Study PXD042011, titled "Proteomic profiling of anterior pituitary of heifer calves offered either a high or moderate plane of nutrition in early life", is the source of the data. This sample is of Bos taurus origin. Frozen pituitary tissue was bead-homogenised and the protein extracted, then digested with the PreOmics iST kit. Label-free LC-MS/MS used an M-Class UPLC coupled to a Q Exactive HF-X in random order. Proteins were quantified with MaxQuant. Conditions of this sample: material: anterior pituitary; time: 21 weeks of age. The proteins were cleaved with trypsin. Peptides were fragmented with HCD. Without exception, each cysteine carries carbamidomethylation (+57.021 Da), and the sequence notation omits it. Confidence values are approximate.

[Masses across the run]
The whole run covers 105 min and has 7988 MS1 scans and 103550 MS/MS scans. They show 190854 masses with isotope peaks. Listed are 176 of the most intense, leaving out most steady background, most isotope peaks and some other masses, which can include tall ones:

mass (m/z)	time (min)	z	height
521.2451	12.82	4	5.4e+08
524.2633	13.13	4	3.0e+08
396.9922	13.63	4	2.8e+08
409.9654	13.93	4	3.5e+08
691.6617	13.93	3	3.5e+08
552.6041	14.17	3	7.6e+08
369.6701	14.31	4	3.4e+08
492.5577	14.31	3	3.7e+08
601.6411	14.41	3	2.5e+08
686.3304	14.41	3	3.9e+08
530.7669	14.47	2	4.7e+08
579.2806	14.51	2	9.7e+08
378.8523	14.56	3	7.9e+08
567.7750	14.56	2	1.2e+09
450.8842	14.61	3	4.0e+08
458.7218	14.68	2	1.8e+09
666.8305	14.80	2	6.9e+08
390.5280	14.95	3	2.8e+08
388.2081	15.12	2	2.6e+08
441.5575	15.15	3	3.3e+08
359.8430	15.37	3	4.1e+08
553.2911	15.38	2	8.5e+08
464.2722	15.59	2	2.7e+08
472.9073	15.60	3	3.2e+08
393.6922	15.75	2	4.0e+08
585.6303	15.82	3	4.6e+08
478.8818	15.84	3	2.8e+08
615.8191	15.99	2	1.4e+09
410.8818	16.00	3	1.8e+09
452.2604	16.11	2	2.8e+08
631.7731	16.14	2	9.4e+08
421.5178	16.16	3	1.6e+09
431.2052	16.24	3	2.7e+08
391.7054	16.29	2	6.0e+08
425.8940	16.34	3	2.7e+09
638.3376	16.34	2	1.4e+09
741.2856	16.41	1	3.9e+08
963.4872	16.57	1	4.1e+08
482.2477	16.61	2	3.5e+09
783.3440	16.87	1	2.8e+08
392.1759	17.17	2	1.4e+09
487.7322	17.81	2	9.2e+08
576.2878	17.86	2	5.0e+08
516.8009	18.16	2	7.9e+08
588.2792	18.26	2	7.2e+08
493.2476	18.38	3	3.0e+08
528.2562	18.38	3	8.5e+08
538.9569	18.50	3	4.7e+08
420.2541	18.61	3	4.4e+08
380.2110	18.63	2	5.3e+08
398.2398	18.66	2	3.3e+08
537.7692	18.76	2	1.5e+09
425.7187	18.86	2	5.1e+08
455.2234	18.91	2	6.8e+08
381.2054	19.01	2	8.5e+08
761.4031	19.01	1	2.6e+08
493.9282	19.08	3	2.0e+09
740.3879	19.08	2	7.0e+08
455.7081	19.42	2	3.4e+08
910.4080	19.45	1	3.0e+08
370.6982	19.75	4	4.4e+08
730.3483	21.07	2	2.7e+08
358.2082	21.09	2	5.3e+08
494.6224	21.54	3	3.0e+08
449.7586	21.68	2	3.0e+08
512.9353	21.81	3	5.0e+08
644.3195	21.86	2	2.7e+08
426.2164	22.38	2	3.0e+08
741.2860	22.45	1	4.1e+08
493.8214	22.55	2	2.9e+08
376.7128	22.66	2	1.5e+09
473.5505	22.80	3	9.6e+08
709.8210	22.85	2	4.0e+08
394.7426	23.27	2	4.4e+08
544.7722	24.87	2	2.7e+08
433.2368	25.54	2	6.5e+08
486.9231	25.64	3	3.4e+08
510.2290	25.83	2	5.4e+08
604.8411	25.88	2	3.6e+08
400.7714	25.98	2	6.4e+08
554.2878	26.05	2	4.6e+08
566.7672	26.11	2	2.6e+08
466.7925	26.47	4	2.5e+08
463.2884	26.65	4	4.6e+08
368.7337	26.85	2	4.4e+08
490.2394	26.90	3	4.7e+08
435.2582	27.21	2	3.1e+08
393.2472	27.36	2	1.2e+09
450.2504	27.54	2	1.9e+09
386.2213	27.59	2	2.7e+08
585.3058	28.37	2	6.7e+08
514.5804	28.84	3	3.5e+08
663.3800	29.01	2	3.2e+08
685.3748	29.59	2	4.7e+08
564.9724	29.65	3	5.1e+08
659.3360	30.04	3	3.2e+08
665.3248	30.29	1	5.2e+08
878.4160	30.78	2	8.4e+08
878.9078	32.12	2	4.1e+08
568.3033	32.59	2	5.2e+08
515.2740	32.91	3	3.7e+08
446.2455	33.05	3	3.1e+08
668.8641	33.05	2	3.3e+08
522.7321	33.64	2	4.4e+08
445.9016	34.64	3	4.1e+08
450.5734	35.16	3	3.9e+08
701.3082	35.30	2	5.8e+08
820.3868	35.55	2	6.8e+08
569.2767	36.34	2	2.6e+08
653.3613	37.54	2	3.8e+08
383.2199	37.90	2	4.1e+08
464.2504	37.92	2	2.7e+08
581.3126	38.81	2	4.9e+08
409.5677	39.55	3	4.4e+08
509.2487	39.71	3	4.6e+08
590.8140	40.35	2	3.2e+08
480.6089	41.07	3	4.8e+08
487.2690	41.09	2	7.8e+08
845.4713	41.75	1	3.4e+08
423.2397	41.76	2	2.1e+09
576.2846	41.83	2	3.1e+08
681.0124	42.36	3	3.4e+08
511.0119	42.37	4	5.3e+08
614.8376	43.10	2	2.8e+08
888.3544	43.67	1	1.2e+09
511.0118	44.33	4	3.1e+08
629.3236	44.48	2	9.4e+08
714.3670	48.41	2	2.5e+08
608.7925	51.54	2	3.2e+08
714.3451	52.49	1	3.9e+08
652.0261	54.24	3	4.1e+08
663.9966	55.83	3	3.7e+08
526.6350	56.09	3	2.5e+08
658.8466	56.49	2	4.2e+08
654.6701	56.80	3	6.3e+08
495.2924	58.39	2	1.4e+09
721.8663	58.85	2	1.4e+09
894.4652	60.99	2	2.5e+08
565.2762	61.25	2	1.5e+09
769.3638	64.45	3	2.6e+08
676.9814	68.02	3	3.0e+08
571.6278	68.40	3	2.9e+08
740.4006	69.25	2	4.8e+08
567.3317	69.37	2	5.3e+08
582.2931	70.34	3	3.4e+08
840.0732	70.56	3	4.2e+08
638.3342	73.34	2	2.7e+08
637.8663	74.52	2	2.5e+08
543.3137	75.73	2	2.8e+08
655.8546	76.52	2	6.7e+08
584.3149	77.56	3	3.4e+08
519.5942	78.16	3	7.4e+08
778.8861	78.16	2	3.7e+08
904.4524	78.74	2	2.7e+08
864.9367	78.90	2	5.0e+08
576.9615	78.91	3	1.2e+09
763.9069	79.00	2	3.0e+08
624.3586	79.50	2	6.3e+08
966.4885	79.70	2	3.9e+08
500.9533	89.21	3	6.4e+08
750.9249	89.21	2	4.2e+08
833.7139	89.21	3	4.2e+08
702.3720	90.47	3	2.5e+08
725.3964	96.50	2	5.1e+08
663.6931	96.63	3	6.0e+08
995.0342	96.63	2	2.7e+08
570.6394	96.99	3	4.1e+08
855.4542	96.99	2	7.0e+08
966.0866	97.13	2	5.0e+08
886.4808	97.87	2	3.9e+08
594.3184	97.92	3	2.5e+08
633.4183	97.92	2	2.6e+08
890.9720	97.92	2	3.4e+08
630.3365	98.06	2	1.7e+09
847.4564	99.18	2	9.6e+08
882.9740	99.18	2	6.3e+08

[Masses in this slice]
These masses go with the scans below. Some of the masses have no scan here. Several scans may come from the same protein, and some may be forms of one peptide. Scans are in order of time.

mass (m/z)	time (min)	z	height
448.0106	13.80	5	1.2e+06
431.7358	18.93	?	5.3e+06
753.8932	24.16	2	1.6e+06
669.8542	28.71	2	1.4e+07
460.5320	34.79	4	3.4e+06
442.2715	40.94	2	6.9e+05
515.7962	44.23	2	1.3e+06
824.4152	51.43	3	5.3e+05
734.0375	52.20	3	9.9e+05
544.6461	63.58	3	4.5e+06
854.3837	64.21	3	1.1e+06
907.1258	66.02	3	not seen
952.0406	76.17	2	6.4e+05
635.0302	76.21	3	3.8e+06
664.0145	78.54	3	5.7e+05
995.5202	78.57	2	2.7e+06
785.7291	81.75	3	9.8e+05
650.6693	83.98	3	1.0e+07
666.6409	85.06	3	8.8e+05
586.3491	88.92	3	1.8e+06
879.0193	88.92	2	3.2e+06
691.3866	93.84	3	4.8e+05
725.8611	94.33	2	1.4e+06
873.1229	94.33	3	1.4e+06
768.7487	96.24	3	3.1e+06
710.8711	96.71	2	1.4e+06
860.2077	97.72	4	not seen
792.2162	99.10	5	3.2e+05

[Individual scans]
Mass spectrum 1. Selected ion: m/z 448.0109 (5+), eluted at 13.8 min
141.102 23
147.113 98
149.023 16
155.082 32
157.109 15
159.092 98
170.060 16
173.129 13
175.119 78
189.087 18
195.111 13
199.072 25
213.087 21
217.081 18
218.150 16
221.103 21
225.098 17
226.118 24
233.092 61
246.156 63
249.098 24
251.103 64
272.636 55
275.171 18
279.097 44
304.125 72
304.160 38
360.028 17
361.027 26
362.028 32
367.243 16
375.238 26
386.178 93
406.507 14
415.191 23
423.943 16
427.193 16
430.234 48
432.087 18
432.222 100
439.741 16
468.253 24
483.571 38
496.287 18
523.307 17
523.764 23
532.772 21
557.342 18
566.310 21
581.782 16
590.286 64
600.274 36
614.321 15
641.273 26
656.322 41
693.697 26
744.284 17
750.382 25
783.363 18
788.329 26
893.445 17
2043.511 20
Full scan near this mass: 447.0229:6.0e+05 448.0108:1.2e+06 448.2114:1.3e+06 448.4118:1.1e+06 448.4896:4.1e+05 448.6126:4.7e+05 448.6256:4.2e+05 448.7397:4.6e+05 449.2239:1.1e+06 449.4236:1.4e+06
Ion assignments: 157.109 is y1-H2O, 159.092 is immonium W, 175.119 is y1, 304.160 is y2, 386.178 is b4, 415.191 is y3-NH3, 432.222 is y3, 483.571 is y11+++, 641.273 is b6-H2O, 656.322 is y10++, 788.329 is b7
Rank 1: GGRDWSEHSQRLEEHQER
Estimated probability: 90%
Source protein: Scaffold attachment factor B2 (SAFB2, A0AAA9S1Z4)

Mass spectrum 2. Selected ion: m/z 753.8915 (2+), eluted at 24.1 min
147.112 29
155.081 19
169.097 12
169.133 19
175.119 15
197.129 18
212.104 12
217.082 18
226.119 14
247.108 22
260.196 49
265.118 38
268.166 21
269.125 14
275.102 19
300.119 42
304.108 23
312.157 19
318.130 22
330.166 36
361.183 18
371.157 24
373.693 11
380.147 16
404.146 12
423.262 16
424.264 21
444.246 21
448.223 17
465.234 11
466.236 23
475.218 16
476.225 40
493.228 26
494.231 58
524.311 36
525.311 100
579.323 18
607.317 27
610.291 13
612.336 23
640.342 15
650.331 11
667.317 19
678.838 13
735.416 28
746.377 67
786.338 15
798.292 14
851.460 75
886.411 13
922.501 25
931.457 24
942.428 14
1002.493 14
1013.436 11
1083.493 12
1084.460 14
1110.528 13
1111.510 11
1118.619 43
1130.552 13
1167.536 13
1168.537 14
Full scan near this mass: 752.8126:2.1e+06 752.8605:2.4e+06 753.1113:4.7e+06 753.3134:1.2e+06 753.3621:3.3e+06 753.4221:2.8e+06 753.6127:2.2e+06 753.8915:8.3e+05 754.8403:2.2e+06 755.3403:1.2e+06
Ion assignments: 147.112 is y1, 217.082 is b2, 268.166 is int APV, 300.119 is b3-H2O, 318.130 is b3, 330.166 is y3-NH3, 371.157 is b4-H2O, 444.246 is y4, 612.336 is y6, 851.460 is y9, 922.501 is y10, 1118.619 is y12
Rank 1: SETAPVAPAAPAPAEK
Estimated probability: 99%
Source protein: Histone H1.3 (H1-3, A7MAZ5)

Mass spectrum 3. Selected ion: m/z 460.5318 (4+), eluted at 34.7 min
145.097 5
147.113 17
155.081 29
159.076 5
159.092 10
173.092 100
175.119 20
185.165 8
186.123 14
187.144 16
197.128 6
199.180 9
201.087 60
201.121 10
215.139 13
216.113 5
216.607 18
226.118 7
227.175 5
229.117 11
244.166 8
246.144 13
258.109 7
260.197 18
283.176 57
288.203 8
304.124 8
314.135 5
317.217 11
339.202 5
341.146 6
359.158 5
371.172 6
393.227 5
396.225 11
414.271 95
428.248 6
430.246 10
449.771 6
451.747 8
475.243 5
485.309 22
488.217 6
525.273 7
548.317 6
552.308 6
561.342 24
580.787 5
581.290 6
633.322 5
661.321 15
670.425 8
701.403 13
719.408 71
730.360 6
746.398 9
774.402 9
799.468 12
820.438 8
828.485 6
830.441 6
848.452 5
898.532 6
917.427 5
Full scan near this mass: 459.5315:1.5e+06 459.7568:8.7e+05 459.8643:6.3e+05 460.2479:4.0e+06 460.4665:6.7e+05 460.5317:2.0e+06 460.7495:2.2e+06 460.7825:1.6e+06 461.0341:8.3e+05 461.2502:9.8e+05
Ion assignments: 147.113 is y1, 260.197 is y2, 449.771 is y8++, 485.309 is y4, 670.425 is y6, 799.468 is y7, 898.532 is y8
Rank 1: KRESLTLIVEGKPQIK
Estimated probability: 90%
Source protein: CD166 antigen (ALCAM, Q9BH13)

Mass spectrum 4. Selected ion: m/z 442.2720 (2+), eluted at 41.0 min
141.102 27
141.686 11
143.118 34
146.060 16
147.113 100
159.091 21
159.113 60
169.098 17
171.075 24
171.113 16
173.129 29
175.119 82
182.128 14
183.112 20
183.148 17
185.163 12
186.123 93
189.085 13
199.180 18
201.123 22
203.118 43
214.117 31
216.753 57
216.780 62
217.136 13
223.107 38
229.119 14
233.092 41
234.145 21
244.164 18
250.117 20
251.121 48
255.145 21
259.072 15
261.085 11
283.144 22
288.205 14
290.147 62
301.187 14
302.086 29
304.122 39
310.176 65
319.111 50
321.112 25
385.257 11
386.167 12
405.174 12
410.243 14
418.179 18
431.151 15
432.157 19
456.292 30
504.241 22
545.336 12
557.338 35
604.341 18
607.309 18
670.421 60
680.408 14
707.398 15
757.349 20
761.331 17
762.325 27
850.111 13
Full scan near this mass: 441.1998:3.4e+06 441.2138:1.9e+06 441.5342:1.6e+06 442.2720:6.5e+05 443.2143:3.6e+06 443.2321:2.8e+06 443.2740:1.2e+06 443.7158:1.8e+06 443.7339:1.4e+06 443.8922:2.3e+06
Ion assignments: 175.119 is y1, 186.123 is a2, 214.117 is b2, 255.145 is y2-NH3, 310.176 is b3-NH3, 385.257 is y3, 410.243 is b4-H2O, 456.292 is y4, 557.338 is y5, 670.421 is y6
Rank 1: NVLTAIPR
Estimated probability: 98%
Source protein: Exportin-4 (XPO4, F1MVW4)

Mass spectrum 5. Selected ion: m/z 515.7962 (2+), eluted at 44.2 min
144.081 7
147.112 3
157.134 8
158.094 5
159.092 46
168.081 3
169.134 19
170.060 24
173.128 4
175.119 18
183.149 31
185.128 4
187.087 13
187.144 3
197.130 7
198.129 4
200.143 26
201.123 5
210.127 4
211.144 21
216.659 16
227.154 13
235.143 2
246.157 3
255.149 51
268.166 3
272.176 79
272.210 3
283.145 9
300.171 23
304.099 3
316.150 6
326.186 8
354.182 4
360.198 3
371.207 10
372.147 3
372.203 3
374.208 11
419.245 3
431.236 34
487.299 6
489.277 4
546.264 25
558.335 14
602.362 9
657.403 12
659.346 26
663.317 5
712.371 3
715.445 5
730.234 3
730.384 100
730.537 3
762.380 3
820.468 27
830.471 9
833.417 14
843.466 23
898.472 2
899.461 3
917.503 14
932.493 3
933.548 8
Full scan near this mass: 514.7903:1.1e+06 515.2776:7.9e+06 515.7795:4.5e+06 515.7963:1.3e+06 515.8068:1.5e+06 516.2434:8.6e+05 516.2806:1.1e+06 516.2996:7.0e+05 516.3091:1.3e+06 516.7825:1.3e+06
Ion assignments: 158.094 is y1-NH3, 173.128 is a2, 175.119 is y1, 201.123 is b2, 316.150 is b3, 489.277 is y4, 602.362 is y5, 715.445 is y6, 830.471 is y7, 917.503 is y8
Rank 1: ISDILNTVR
Estimated probability: 90%
Source protein: calcium/calmodulin-dependent protein kinase (CAMK2B, A0AAA9TR48)
Probable second peptide in the scan: WLAIDANAR (2+, m/z 515.28): 246.157 is y2, 300.171 is b2, 360.198 is y3, 371.207 is b3, 431.236 is y4, 546.264 is y5, 659.346 is y6, 730.384 is y7, 843.466 is y8

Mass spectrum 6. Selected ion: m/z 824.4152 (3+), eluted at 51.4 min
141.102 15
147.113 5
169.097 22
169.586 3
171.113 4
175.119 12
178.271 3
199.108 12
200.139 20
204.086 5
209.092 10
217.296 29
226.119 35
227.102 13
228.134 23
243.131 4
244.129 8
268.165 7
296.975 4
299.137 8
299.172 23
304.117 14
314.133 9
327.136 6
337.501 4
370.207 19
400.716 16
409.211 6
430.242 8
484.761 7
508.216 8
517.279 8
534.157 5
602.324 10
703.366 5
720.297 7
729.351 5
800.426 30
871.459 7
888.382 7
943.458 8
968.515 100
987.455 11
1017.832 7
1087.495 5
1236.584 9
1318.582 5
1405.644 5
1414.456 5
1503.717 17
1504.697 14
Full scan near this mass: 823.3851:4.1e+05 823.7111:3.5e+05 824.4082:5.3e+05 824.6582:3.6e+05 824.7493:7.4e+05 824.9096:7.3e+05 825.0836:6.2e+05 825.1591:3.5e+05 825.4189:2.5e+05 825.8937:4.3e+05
Ion assignments: 141.102 is int PA-CO, 169.097 is int PA, 171.113 is int AV, 175.119 is y1, 199.108 is int PT, 200.139 is a2, 228.134 is b2, 268.165 is int PAV, 299.172 is b3, 370.207 is b4, 400.716 is y8++, 430.242 is y4, 484.761 is y10++, 508.216 is int PASHD, 517.279 is b5, 602.324 is y6, 703.366 is y7, 800.426 is y8, 871.459 is y9, 968.515 is y10, 1503.717 is b15
Rank 1: NLAAFPASHDPDPAVPAPTATPSAR
Estimated probability: 99%
Source protein: non-specific serine/threonine protein kinase (MINK1, F6Q3P6)

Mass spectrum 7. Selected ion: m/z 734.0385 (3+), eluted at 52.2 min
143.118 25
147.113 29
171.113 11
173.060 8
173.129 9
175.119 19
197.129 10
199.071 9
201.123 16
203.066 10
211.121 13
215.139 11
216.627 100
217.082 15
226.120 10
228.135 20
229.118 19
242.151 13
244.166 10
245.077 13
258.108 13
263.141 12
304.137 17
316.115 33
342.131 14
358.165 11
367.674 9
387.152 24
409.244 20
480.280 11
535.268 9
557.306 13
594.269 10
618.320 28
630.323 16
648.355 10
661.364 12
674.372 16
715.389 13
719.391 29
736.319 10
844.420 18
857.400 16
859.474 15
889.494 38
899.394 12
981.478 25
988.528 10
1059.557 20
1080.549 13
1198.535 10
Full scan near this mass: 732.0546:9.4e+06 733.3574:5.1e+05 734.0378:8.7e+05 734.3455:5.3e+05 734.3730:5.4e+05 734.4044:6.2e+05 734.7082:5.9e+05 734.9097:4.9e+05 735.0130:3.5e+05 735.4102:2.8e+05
Ion assignments: 143.118 is a2, 147.113 is y1, 171.113 is b2, 242.151 is int GIA, 316.115 is int EEG, 342.131 is int PDE, 535.268 is y5, 557.306 is y11-H2O++, 648.355 is y6, 719.391 is y7, 857.400 is b8, 889.494 is y9, 1198.535 is b11
Rank 1: AVKEEGQDPDEIGIALEATSK
Estimated probability: 90%
Source protein: Scaffold attachment factor B2 (SAFB2, A0AAA9S1Z4)

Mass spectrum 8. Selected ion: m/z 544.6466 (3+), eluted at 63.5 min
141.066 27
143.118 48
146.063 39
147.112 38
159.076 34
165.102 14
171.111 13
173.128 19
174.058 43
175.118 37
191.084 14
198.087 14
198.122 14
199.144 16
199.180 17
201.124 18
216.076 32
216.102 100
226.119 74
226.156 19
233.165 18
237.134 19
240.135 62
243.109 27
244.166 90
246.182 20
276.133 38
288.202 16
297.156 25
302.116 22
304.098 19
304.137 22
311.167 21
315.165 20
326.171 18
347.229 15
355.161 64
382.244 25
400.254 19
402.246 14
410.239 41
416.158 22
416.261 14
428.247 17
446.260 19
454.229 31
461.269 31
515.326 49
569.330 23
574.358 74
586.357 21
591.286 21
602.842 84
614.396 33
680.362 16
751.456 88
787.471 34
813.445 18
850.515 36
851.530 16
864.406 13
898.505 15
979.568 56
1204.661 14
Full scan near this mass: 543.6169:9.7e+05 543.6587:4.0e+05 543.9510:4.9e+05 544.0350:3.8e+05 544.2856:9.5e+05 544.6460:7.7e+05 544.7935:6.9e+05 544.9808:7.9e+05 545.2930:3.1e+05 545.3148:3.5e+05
Ion assignments: 141.066 is b2-H2O, 159.076 is b2, 175.118 is y1, 240.135 is b3-H2O, 288.202 is y2, 297.156 is b4-H2O, 315.165 is b4, 355.161 is int PQE, 400.254 is a5, 402.246 is y3, 410.239 is b5-H2O, 428.247 is b5, 454.229 is int PQEV, 515.326 is y4, 591.286 is int PQEVH, 602.842 is y10++, 614.396 is y5, 751.456 is y6, 850.515 is y7, 979.568 is y8, 1204.661 is y10
Rank 1: GTVGLPQEVHVLNLR
Estimated probability: 99%
Source protein: Transforming growth factor beta receptor type 3 (TGFBR3, E1B9H5)

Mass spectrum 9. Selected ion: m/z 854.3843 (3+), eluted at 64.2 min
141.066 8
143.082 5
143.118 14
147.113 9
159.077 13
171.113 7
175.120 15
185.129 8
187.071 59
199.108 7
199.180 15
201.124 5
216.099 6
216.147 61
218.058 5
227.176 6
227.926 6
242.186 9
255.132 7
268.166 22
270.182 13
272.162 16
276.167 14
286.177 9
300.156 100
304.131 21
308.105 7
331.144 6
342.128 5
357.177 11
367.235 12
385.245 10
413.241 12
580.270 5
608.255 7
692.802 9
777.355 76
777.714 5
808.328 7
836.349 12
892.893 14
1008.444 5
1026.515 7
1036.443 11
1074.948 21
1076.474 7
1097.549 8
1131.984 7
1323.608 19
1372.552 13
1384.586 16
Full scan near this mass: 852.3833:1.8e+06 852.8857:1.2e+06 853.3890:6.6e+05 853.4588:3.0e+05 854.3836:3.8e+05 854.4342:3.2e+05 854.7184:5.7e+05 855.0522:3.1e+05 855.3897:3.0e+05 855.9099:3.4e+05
Ion assignments: 143.118 is int LG-CO, 159.077 is a2, 171.113 is int LG, 175.120 is y1, 187.071 is b2, 199.180 is int LL-CO, 218.058 is int GC, 227.176 is int LL, 272.162 is a3, 276.167 is y2, 300.156 is b3, 308.105 is int CF, 331.144 is int LGC, 385.245 is a4, 413.241 is b4, 692.802 is y13++, 777.355 is b7, 892.893 is b17++, 1036.443 is y10, 1074.948 is y20++, 1384.586 is y13
Rank 1: GELLGCFGLTEPNHGSDPSGMETR
Estimated probability: 90%
Source protein: Glutaryl-CoA dehydrogenase, mitochondrial (GCDH, Q2KHZ9)

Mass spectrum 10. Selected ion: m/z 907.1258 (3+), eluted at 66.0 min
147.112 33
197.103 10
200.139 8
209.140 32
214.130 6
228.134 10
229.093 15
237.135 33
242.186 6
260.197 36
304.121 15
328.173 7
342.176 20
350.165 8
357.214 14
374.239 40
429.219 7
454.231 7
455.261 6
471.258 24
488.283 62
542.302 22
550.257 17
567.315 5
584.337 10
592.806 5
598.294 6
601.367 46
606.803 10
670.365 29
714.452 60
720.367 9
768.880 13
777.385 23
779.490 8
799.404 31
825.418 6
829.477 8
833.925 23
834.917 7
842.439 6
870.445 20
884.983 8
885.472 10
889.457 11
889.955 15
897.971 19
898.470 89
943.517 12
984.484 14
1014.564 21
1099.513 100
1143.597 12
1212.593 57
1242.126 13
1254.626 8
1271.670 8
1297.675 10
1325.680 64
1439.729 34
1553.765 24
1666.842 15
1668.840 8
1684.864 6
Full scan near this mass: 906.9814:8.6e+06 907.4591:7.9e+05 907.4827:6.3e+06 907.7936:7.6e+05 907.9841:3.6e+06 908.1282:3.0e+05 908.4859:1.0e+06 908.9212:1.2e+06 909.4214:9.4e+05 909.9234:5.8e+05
Ion assignments: 209.140 is a2, 214.130 is y2-H2O, 237.135 is b2, 350.165 is b3-H2O, 779.490 is y7, 1242.126 is y22++
Rank 1: HVMNLESVNTYEGTHDIHALILGR
Estimated probability: 60%
Alternative assignments: other, probability 40%
Source protein: Glutaryl-CoA dehydrogenase, mitochondrial (GCDH, Q2KHZ9), if the peptide is right

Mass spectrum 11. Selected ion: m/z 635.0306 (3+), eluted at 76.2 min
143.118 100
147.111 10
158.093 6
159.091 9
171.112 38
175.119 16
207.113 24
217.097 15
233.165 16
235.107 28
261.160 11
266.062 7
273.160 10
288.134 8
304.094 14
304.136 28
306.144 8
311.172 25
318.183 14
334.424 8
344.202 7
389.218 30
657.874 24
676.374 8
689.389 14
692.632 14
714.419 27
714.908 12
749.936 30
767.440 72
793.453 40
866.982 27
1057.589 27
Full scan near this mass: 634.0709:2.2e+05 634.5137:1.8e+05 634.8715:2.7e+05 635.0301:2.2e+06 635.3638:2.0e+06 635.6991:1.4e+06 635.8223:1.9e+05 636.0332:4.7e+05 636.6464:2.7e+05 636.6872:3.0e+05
Ion assignments: 143.118 is a2, 158.093 is y1-NH3, 171.112 is b2, 175.119 is y1, 207.113 is int FS-CO, 217.097 is int FS-H2O, 233.165 is int LF-CO, 235.107 is int FS, 261.160 is int LF, 288.134 is int FSA-H2O, 306.144 is int FSA, 318.183 is b3, 657.874 is y12++, 689.389 is y6, 714.419 is y13++, 749.936 is y14++, 793.453 is y15++, 866.982 is y16++, 1057.589 is y10
Rank 1: GLFSAITRPTAVNSLISR
Estimated probability: 90%
Source protein: E3 UFM1-protein ligase 1 (UFL1, A1A4I9)

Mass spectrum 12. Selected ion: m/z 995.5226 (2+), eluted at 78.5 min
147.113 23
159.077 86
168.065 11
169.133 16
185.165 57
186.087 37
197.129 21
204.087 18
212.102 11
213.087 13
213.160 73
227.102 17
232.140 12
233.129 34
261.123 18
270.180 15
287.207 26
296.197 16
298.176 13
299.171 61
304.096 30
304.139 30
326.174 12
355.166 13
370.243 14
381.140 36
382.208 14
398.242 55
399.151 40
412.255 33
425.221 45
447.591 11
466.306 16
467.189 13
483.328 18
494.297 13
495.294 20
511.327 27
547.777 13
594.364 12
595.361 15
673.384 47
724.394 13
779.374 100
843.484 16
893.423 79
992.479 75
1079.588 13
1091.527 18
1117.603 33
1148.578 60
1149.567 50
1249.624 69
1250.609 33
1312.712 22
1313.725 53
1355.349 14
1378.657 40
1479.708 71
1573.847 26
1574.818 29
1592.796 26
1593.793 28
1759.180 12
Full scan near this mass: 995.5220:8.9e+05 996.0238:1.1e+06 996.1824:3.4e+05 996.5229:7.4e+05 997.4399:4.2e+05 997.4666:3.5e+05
Ion assignments: 147.113 is y1, 159.077 is int TG, 185.165 is a2, 186.087 is int GQ, 212.102 is int NP, 213.160 is b2, 227.102 is int PE, 261.123 is y2-NH3, 270.180 is b3, 299.171 is int LGQ, 370.243 is a4, 398.242 is b4, 412.255 is int LGQL, 425.221 is y3, 483.328 is a5, 494.297 is b5-NH3, 511.327 is b5, 594.364 is b6-H2O, 724.394 is b7-NH3, 779.374 is y6, 893.423 is y7, 992.479 is y8, 1079.588 is b11-H2O, 1148.578 is y10, 1249.624 is y11, 1378.657 is y12, 1479.708 is y13, 1592.796 is y14, 1593.793 is y14 isotope
Rank 1: VLGQLTETGVVNPEQFMK
Estimated probability: 99%
Source protein: Glucosamine 6-phosphate N-acetyltransferase (GNPNAT1, Q08DV2)

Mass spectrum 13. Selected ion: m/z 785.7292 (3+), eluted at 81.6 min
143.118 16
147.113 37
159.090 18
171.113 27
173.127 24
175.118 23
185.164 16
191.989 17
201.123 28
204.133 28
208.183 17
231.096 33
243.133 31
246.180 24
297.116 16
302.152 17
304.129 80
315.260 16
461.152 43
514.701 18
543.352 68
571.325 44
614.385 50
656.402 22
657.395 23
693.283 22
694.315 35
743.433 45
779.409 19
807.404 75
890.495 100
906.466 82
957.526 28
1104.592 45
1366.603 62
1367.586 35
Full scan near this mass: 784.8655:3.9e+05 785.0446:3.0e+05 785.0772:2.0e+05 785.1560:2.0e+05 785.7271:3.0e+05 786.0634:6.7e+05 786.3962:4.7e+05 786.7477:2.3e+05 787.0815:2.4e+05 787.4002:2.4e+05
Ion assignments: 147.113 is y1, 173.127 is y3++, 201.123 is int VT, 231.096 is int TE, 246.180 is y2, 461.152 is int TEDD, 543.352 is y5, 614.385 is y6, 694.315 is b5, 743.433 is y7, 779.409 is a6, 807.404 is b6, 890.495 is y8, 906.466 is b7, 1104.592 is y10, 1366.603 is b11
Rank 1: RFVCMLVTEDDVFEAPTVVK
Estimated probability: 99%
Source protein: CD166 antigen (ALCAM, Q9BH13)

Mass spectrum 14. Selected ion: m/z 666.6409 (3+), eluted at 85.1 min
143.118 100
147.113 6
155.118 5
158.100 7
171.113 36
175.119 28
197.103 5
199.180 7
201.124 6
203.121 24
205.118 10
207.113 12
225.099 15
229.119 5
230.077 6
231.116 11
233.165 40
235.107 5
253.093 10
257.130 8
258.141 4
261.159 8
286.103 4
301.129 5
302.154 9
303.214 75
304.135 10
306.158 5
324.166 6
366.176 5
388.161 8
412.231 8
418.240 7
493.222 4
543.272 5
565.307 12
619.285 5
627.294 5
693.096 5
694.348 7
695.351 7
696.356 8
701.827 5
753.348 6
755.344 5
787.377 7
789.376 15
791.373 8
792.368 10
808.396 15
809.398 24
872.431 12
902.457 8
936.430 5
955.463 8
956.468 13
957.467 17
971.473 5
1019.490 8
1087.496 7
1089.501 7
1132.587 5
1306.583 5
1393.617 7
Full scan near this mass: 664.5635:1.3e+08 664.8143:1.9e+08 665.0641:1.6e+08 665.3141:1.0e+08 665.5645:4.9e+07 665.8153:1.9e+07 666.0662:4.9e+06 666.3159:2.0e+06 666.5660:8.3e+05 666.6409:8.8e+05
Ion assignments: 147.113 is y1, 233.165 is a2, 261.159 is b2, 412.231 is y3, 543.272 is y4, 872.431 is y7, 1132.587 is y9
Rank 1: FINDCTDLFSELMHQK
Estimated probability: 90%
Source protein: E3 UFM1-protein ligase 1 (UFL1, A1A4I9)

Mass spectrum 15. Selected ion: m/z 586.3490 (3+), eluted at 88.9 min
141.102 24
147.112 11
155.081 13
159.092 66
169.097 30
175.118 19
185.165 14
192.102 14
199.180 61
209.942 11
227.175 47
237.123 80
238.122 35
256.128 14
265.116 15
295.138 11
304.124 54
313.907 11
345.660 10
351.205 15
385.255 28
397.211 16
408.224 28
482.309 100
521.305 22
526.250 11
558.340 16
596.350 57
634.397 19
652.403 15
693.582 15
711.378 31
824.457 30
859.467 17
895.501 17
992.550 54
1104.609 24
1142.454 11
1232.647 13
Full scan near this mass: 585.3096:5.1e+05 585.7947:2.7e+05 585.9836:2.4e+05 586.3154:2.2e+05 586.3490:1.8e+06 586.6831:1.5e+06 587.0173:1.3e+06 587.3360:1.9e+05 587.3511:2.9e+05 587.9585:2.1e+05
Ion assignments: 141.102 is int PA-CO, 155.081 is int GP, 169.097 is int PA, 175.118 is y1, 199.180 is a2, 227.175 is b2, 256.128 is int PGT, 385.255 is y3, 397.211 is int PALD, 482.309 is y4, 596.350 is y5, 634.397 is b7-H2O, 652.403 is b7, 711.378 is y6, 824.457 is y7, 895.501 is y8, 992.550 is y9
Rank 1: ILLGPGTLPALDNPPIR
Estimated probability: 99%
Source protein: Transforming growth factor beta receptor type 3 (TGFBR3, E1B9H5)

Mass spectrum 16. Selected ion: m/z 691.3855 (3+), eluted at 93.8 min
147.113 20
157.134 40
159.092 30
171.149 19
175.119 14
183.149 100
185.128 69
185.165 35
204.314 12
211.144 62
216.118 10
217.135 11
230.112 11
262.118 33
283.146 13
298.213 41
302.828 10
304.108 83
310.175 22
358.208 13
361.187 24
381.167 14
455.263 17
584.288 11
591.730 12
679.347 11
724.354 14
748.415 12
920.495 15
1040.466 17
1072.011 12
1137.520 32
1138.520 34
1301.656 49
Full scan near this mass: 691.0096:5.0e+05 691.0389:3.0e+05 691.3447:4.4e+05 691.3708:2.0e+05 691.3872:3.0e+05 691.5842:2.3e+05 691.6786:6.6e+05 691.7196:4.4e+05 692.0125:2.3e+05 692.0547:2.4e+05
Ion assignments: 157.134 is a2, 175.119 is y1, 185.128 is b2, 298.213 is b3, 361.187 is int VFN, 455.263 is int INQV, 679.347 is y5, 920.495 is y7
Rank 1: LALVFNIPFHQINQVYR
Estimated probability: 90%
Source protein: Upstream binding protein 1 (UBP1, E1BG95)

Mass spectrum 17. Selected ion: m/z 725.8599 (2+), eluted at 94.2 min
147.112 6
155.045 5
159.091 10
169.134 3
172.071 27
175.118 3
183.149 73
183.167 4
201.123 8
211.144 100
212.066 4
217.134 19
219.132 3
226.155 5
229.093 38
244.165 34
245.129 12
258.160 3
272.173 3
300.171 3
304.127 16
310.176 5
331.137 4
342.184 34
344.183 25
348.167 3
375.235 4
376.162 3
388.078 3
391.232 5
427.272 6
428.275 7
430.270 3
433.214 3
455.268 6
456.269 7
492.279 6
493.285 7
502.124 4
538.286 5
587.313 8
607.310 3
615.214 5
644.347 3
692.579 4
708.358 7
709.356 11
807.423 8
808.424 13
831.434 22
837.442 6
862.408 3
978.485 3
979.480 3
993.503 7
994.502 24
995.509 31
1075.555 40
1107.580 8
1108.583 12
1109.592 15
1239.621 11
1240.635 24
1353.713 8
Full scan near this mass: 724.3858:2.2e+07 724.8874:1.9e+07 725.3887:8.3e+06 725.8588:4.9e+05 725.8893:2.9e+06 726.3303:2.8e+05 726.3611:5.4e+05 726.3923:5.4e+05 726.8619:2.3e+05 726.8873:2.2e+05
Ion assignments: 155.045 is b2-NH3, 172.071 is b2, 175.118 is y1, 212.066 is b3-NH3, 229.093 is b3, 348.167 is a4, 375.235 is y3, 376.162 is b4, 538.286 is y9++, 587.313 is y5, 831.434 is y7, 1075.555 is y9
Rank 1: NGGFPFPFPDISR
Estimated probability: 99%
Source protein: Transforming growth factor beta receptor type 3 (TGFBR3, E1B9H5)

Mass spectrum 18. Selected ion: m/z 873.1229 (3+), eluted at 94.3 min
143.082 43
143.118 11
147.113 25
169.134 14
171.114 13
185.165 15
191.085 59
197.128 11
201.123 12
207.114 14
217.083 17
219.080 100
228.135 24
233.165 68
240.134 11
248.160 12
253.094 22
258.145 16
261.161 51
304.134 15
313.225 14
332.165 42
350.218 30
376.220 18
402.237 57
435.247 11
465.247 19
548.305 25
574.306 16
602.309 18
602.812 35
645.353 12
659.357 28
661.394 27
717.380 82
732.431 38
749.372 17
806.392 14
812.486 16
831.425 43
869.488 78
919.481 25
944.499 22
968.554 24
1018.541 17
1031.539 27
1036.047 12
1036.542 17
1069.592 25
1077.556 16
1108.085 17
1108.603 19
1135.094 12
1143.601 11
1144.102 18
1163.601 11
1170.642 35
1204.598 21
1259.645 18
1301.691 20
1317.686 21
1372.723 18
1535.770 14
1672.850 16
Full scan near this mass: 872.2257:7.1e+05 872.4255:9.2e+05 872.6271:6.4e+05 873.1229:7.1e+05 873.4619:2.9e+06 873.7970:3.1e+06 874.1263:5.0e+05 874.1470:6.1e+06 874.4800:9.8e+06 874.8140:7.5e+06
Ion assignments: 147.113 is y1, 191.085 is a2, 219.080 is b2, 248.160 is y2, 258.145 is y5-H2O++, 332.165 is b3, 602.309 is y6-H2O, 717.380 is y7, 831.425 is y8, 944.499 is y9, 1031.539 is y10, 1108.085 is y21++, 1135.094 is y22-NH3++, 1143.601 is y22++, 1144.102 is y22++ isotope, 1259.645 is y12, 1372.723 is y13, 1535.770 is y14, 1672.850 is y15
Rank 1: SMIASAAITVHYLDLSLNPSGEVTK
Estimated probability: 99%
Source protein: CD166 antigen (ALCAM, Q9BH13)

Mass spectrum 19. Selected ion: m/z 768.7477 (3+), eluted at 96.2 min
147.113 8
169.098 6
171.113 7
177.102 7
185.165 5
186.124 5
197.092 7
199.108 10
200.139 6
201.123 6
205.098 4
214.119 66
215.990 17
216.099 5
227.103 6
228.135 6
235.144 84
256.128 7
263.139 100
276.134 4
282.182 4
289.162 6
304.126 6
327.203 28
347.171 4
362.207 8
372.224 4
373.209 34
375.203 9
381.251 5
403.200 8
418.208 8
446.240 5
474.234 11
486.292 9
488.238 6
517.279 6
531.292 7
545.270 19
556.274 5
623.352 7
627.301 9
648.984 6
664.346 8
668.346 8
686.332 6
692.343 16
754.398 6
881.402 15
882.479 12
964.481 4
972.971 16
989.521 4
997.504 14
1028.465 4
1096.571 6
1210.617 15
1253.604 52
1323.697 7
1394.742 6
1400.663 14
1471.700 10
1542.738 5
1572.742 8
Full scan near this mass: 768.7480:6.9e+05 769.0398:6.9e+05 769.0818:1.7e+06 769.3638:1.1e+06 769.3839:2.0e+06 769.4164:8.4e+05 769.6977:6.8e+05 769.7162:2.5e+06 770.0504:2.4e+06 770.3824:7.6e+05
Ion assignments: 186.124 is a2, 197.092 is b2-NH3, 214.119 is b2, 289.162 is y2, 327.203 is b3, 418.208 is y3, 531.292 is y4, 668.346 is y5, 882.479 is y7, 989.521 is y17++, 997.504 is y8, 1096.571 is y9, 1210.617 is y10, 1323.697 is y11, 1394.742 is y12
Rank 1: VNIVDLQQAINVDLTHIENR
Estimated probability: 99%
Source protein: E3 UFM1-protein ligase 1 (UFL1, A1A4I9)
Probable second peptide in the scan: VYVPTGFAAFPCELMHLPEK (3+, m/z 769.38): 147.113 is y1, 263.139 is b2, 362.207 is b3, 373.209 is y3, 486.292 is y4, 623.352 is y5, 1253.604 is y10, 1400.663 is y11, 1471.700 is y12, 1542.738 is y13

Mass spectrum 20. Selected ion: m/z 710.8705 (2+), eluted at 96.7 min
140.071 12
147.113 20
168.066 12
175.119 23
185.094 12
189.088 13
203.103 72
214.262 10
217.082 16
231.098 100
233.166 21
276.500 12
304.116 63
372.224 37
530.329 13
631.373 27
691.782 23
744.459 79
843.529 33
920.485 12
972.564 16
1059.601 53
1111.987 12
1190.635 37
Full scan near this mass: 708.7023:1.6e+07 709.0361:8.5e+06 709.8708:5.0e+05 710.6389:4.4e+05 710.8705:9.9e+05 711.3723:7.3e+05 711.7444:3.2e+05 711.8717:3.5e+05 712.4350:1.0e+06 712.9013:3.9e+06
Ion assignments: 175.119 is y1, 189.088 is int SE-CO, 203.103 is a2, 217.082 is int SE, 231.098 is b2, 530.329 is y4, 631.373 is y5, 744.459 is y6, 843.529 is y7, 972.564 is y8, 1059.601 is y9, 1190.635 is y10
Rank 1: TEMSEVLTEILR
Estimated probability: 99%
Source protein: Mitochondrial import inner membrane translocase subunit TIM44 (TIMM44, E1B844)

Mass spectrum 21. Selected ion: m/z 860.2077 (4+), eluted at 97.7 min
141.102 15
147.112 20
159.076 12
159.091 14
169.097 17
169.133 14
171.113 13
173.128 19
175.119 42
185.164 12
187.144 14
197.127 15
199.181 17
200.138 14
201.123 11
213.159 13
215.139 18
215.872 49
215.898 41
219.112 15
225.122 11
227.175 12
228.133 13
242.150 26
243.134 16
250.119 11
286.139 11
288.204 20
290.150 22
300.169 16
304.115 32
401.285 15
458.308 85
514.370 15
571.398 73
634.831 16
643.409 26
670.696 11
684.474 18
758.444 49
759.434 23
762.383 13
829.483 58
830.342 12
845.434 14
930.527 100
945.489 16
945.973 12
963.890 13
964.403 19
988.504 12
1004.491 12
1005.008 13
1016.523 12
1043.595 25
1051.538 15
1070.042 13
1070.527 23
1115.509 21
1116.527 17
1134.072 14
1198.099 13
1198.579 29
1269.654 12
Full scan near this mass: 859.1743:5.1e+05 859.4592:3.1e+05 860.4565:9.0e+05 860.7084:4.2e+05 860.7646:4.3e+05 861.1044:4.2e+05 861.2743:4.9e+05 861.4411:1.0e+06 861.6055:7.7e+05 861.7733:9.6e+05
Ion assignments: 159.076 is b2, 159.091 is immonium W, 175.119 is y1, 288.204 is y2, 401.285 is y3, 514.370 is y4, 643.409 is y5, 758.444 is y6, 829.483 is y7, 930.527 is y8, 1043.595 is y9, 1134.072 is b19++, 1198.099 is b20++
Rank 1: SAKPSRPEFDWRDPLLLEEQLTADEILIR
Estimated probability: 90%
Source protein: Glutaryl-CoA dehydrogenase, mitochondrial (GCDH, Q2KHZ9)

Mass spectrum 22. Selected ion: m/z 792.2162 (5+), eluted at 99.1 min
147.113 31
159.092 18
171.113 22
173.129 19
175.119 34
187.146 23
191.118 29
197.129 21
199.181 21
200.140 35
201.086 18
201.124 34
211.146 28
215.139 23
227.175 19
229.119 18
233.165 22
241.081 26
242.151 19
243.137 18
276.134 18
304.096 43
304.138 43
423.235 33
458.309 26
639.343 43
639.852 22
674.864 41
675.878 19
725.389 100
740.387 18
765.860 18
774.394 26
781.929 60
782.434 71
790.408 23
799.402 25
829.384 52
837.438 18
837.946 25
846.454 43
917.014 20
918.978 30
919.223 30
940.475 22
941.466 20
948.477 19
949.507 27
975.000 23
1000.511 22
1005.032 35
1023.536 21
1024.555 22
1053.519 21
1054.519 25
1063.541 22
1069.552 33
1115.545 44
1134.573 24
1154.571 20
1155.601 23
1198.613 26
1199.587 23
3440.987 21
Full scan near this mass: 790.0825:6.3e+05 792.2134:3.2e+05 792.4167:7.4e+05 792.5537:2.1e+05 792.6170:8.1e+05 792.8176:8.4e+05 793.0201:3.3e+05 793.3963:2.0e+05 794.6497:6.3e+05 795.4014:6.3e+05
Ion assignments: 159.092 is immonium W, 175.119 is y1, 423.235 is y3, 639.343 is y10++, 674.864 is y11++, 725.389 is y12++, 781.929 is y13++, 782.434 is y13++ isotope, 837.438 is y14-NH3++, 837.946 is y14-NH3++ isotope, 975.000 is y16++, 1000.511 is b9, 1005.032 is b17++, 1069.552 is b18++, 1115.545 is b10
Rank 1: SAKPSRPEFDWRDPLLLEEQLTADEILIRDTFR
Estimated probability: 90%
Source protein: Glutaryl-CoA dehydrogenase, mitochondrial (GCDH, Q2KHZ9)

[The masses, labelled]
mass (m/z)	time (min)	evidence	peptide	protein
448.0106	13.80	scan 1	GGRDWSEHSQRLEEHQER	SAFB2
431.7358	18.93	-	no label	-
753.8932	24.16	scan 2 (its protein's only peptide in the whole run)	SETAPVAPAAPAPAEK	H1-3 (rests on one peptide)
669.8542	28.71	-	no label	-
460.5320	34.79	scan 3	KRESLTLIVEGKPQIK	ALCAM
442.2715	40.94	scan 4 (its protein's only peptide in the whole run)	NVLTAIPR	XPO4 (rests on one peptide)
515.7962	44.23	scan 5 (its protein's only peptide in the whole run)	ISDILNTVR	CAMK2B (rests on one peptide)
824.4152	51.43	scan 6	NLAAFPASHDPDPAVPAPTATPSAR	MINK1
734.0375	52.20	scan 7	AVKEEGQDPDEIGIALEATSK	SAFB2
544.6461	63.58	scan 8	GTVGLPQEVHVLNLR	TGFBR3
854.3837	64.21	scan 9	GELLGCFGLTEPNHGSDPSGMETR	GCDH
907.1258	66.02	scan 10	HVMNLESVNTYEGTHDIHALILGR (uncertain)	GCDH, if the peptide is right
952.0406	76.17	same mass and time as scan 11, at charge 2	GLFSAITRPTAVNSLISR	UFL1
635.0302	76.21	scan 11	GLFSAITRPTAVNSLISR	UFL1
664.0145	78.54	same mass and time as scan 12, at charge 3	VLGQLTETGVVNPEQFMK	GNPNAT1
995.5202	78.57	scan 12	VLGQLTETGVVNPEQFMK	GNPNAT1
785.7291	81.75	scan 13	RFVCMLVTEDDVFEAPTVVK	ALCAM
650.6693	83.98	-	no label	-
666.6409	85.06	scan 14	FINDCTDLFSELMHQK	UFL1
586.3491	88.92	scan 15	ILLGPGTLPALDNPPIR	TGFBR3
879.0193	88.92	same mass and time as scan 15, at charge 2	ILLGPGTLPALDNPPIR	TGFBR3
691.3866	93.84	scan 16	LALVFNIPFHQINQVYR	UBP1
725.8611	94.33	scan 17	NGGFPFPFPDISR	TGFBR3
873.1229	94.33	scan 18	SMIASAAITVHYLDLSLNPSGEVTK	ALCAM
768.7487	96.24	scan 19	VNIVDLQQAINVDLTHIENR	UFL1
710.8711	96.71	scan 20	TEMSEVLTEILR	TIMM44
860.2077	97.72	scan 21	SAKPSRPEFDWRDPLLLEEQLTADEILIR	GCDH
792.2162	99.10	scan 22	SAKPSRPEFDWRDPLLLEEQLTADEILIRDTFR	GCDH

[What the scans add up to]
- Scans 1 and 7: 2 peptides of Scaffold attachment factor B2 (SAFB2, A0AAA9S1Z4). These scans cover residues 167-187 and 970-987 of its 1076 residues.
- Scans 3, 13 and 18: 3 peptides of CD166 antigen (ALCAM, Q9BH13). These scans cover residues 110-129, 320-344 and 404-419 of its 583 residues.
- Scans 8, 15 and 17: 3 peptides of Transforming growth factor beta receptor type 3 (TGFBR3, E1B9H5). These scans cover residues 65-79, 384-400 and 406-418 of its 856 residues.
- Scans 9, 21 and 22: 3 peptides of Glutaryl-CoA dehydrogenase, mitochondrial (GCDH, Q2KHZ9). These scans cover residues 40-72 and 171-194 of its 438 residues. Scan 10 may belong here too.
- Scans 11, 14 and 19: 3 peptides of E3 UFM1-protein ligase 1 (UFL1, A1A4I9). These scans cover residues 77-96, 192-209 and 368-383 of its 792 residues.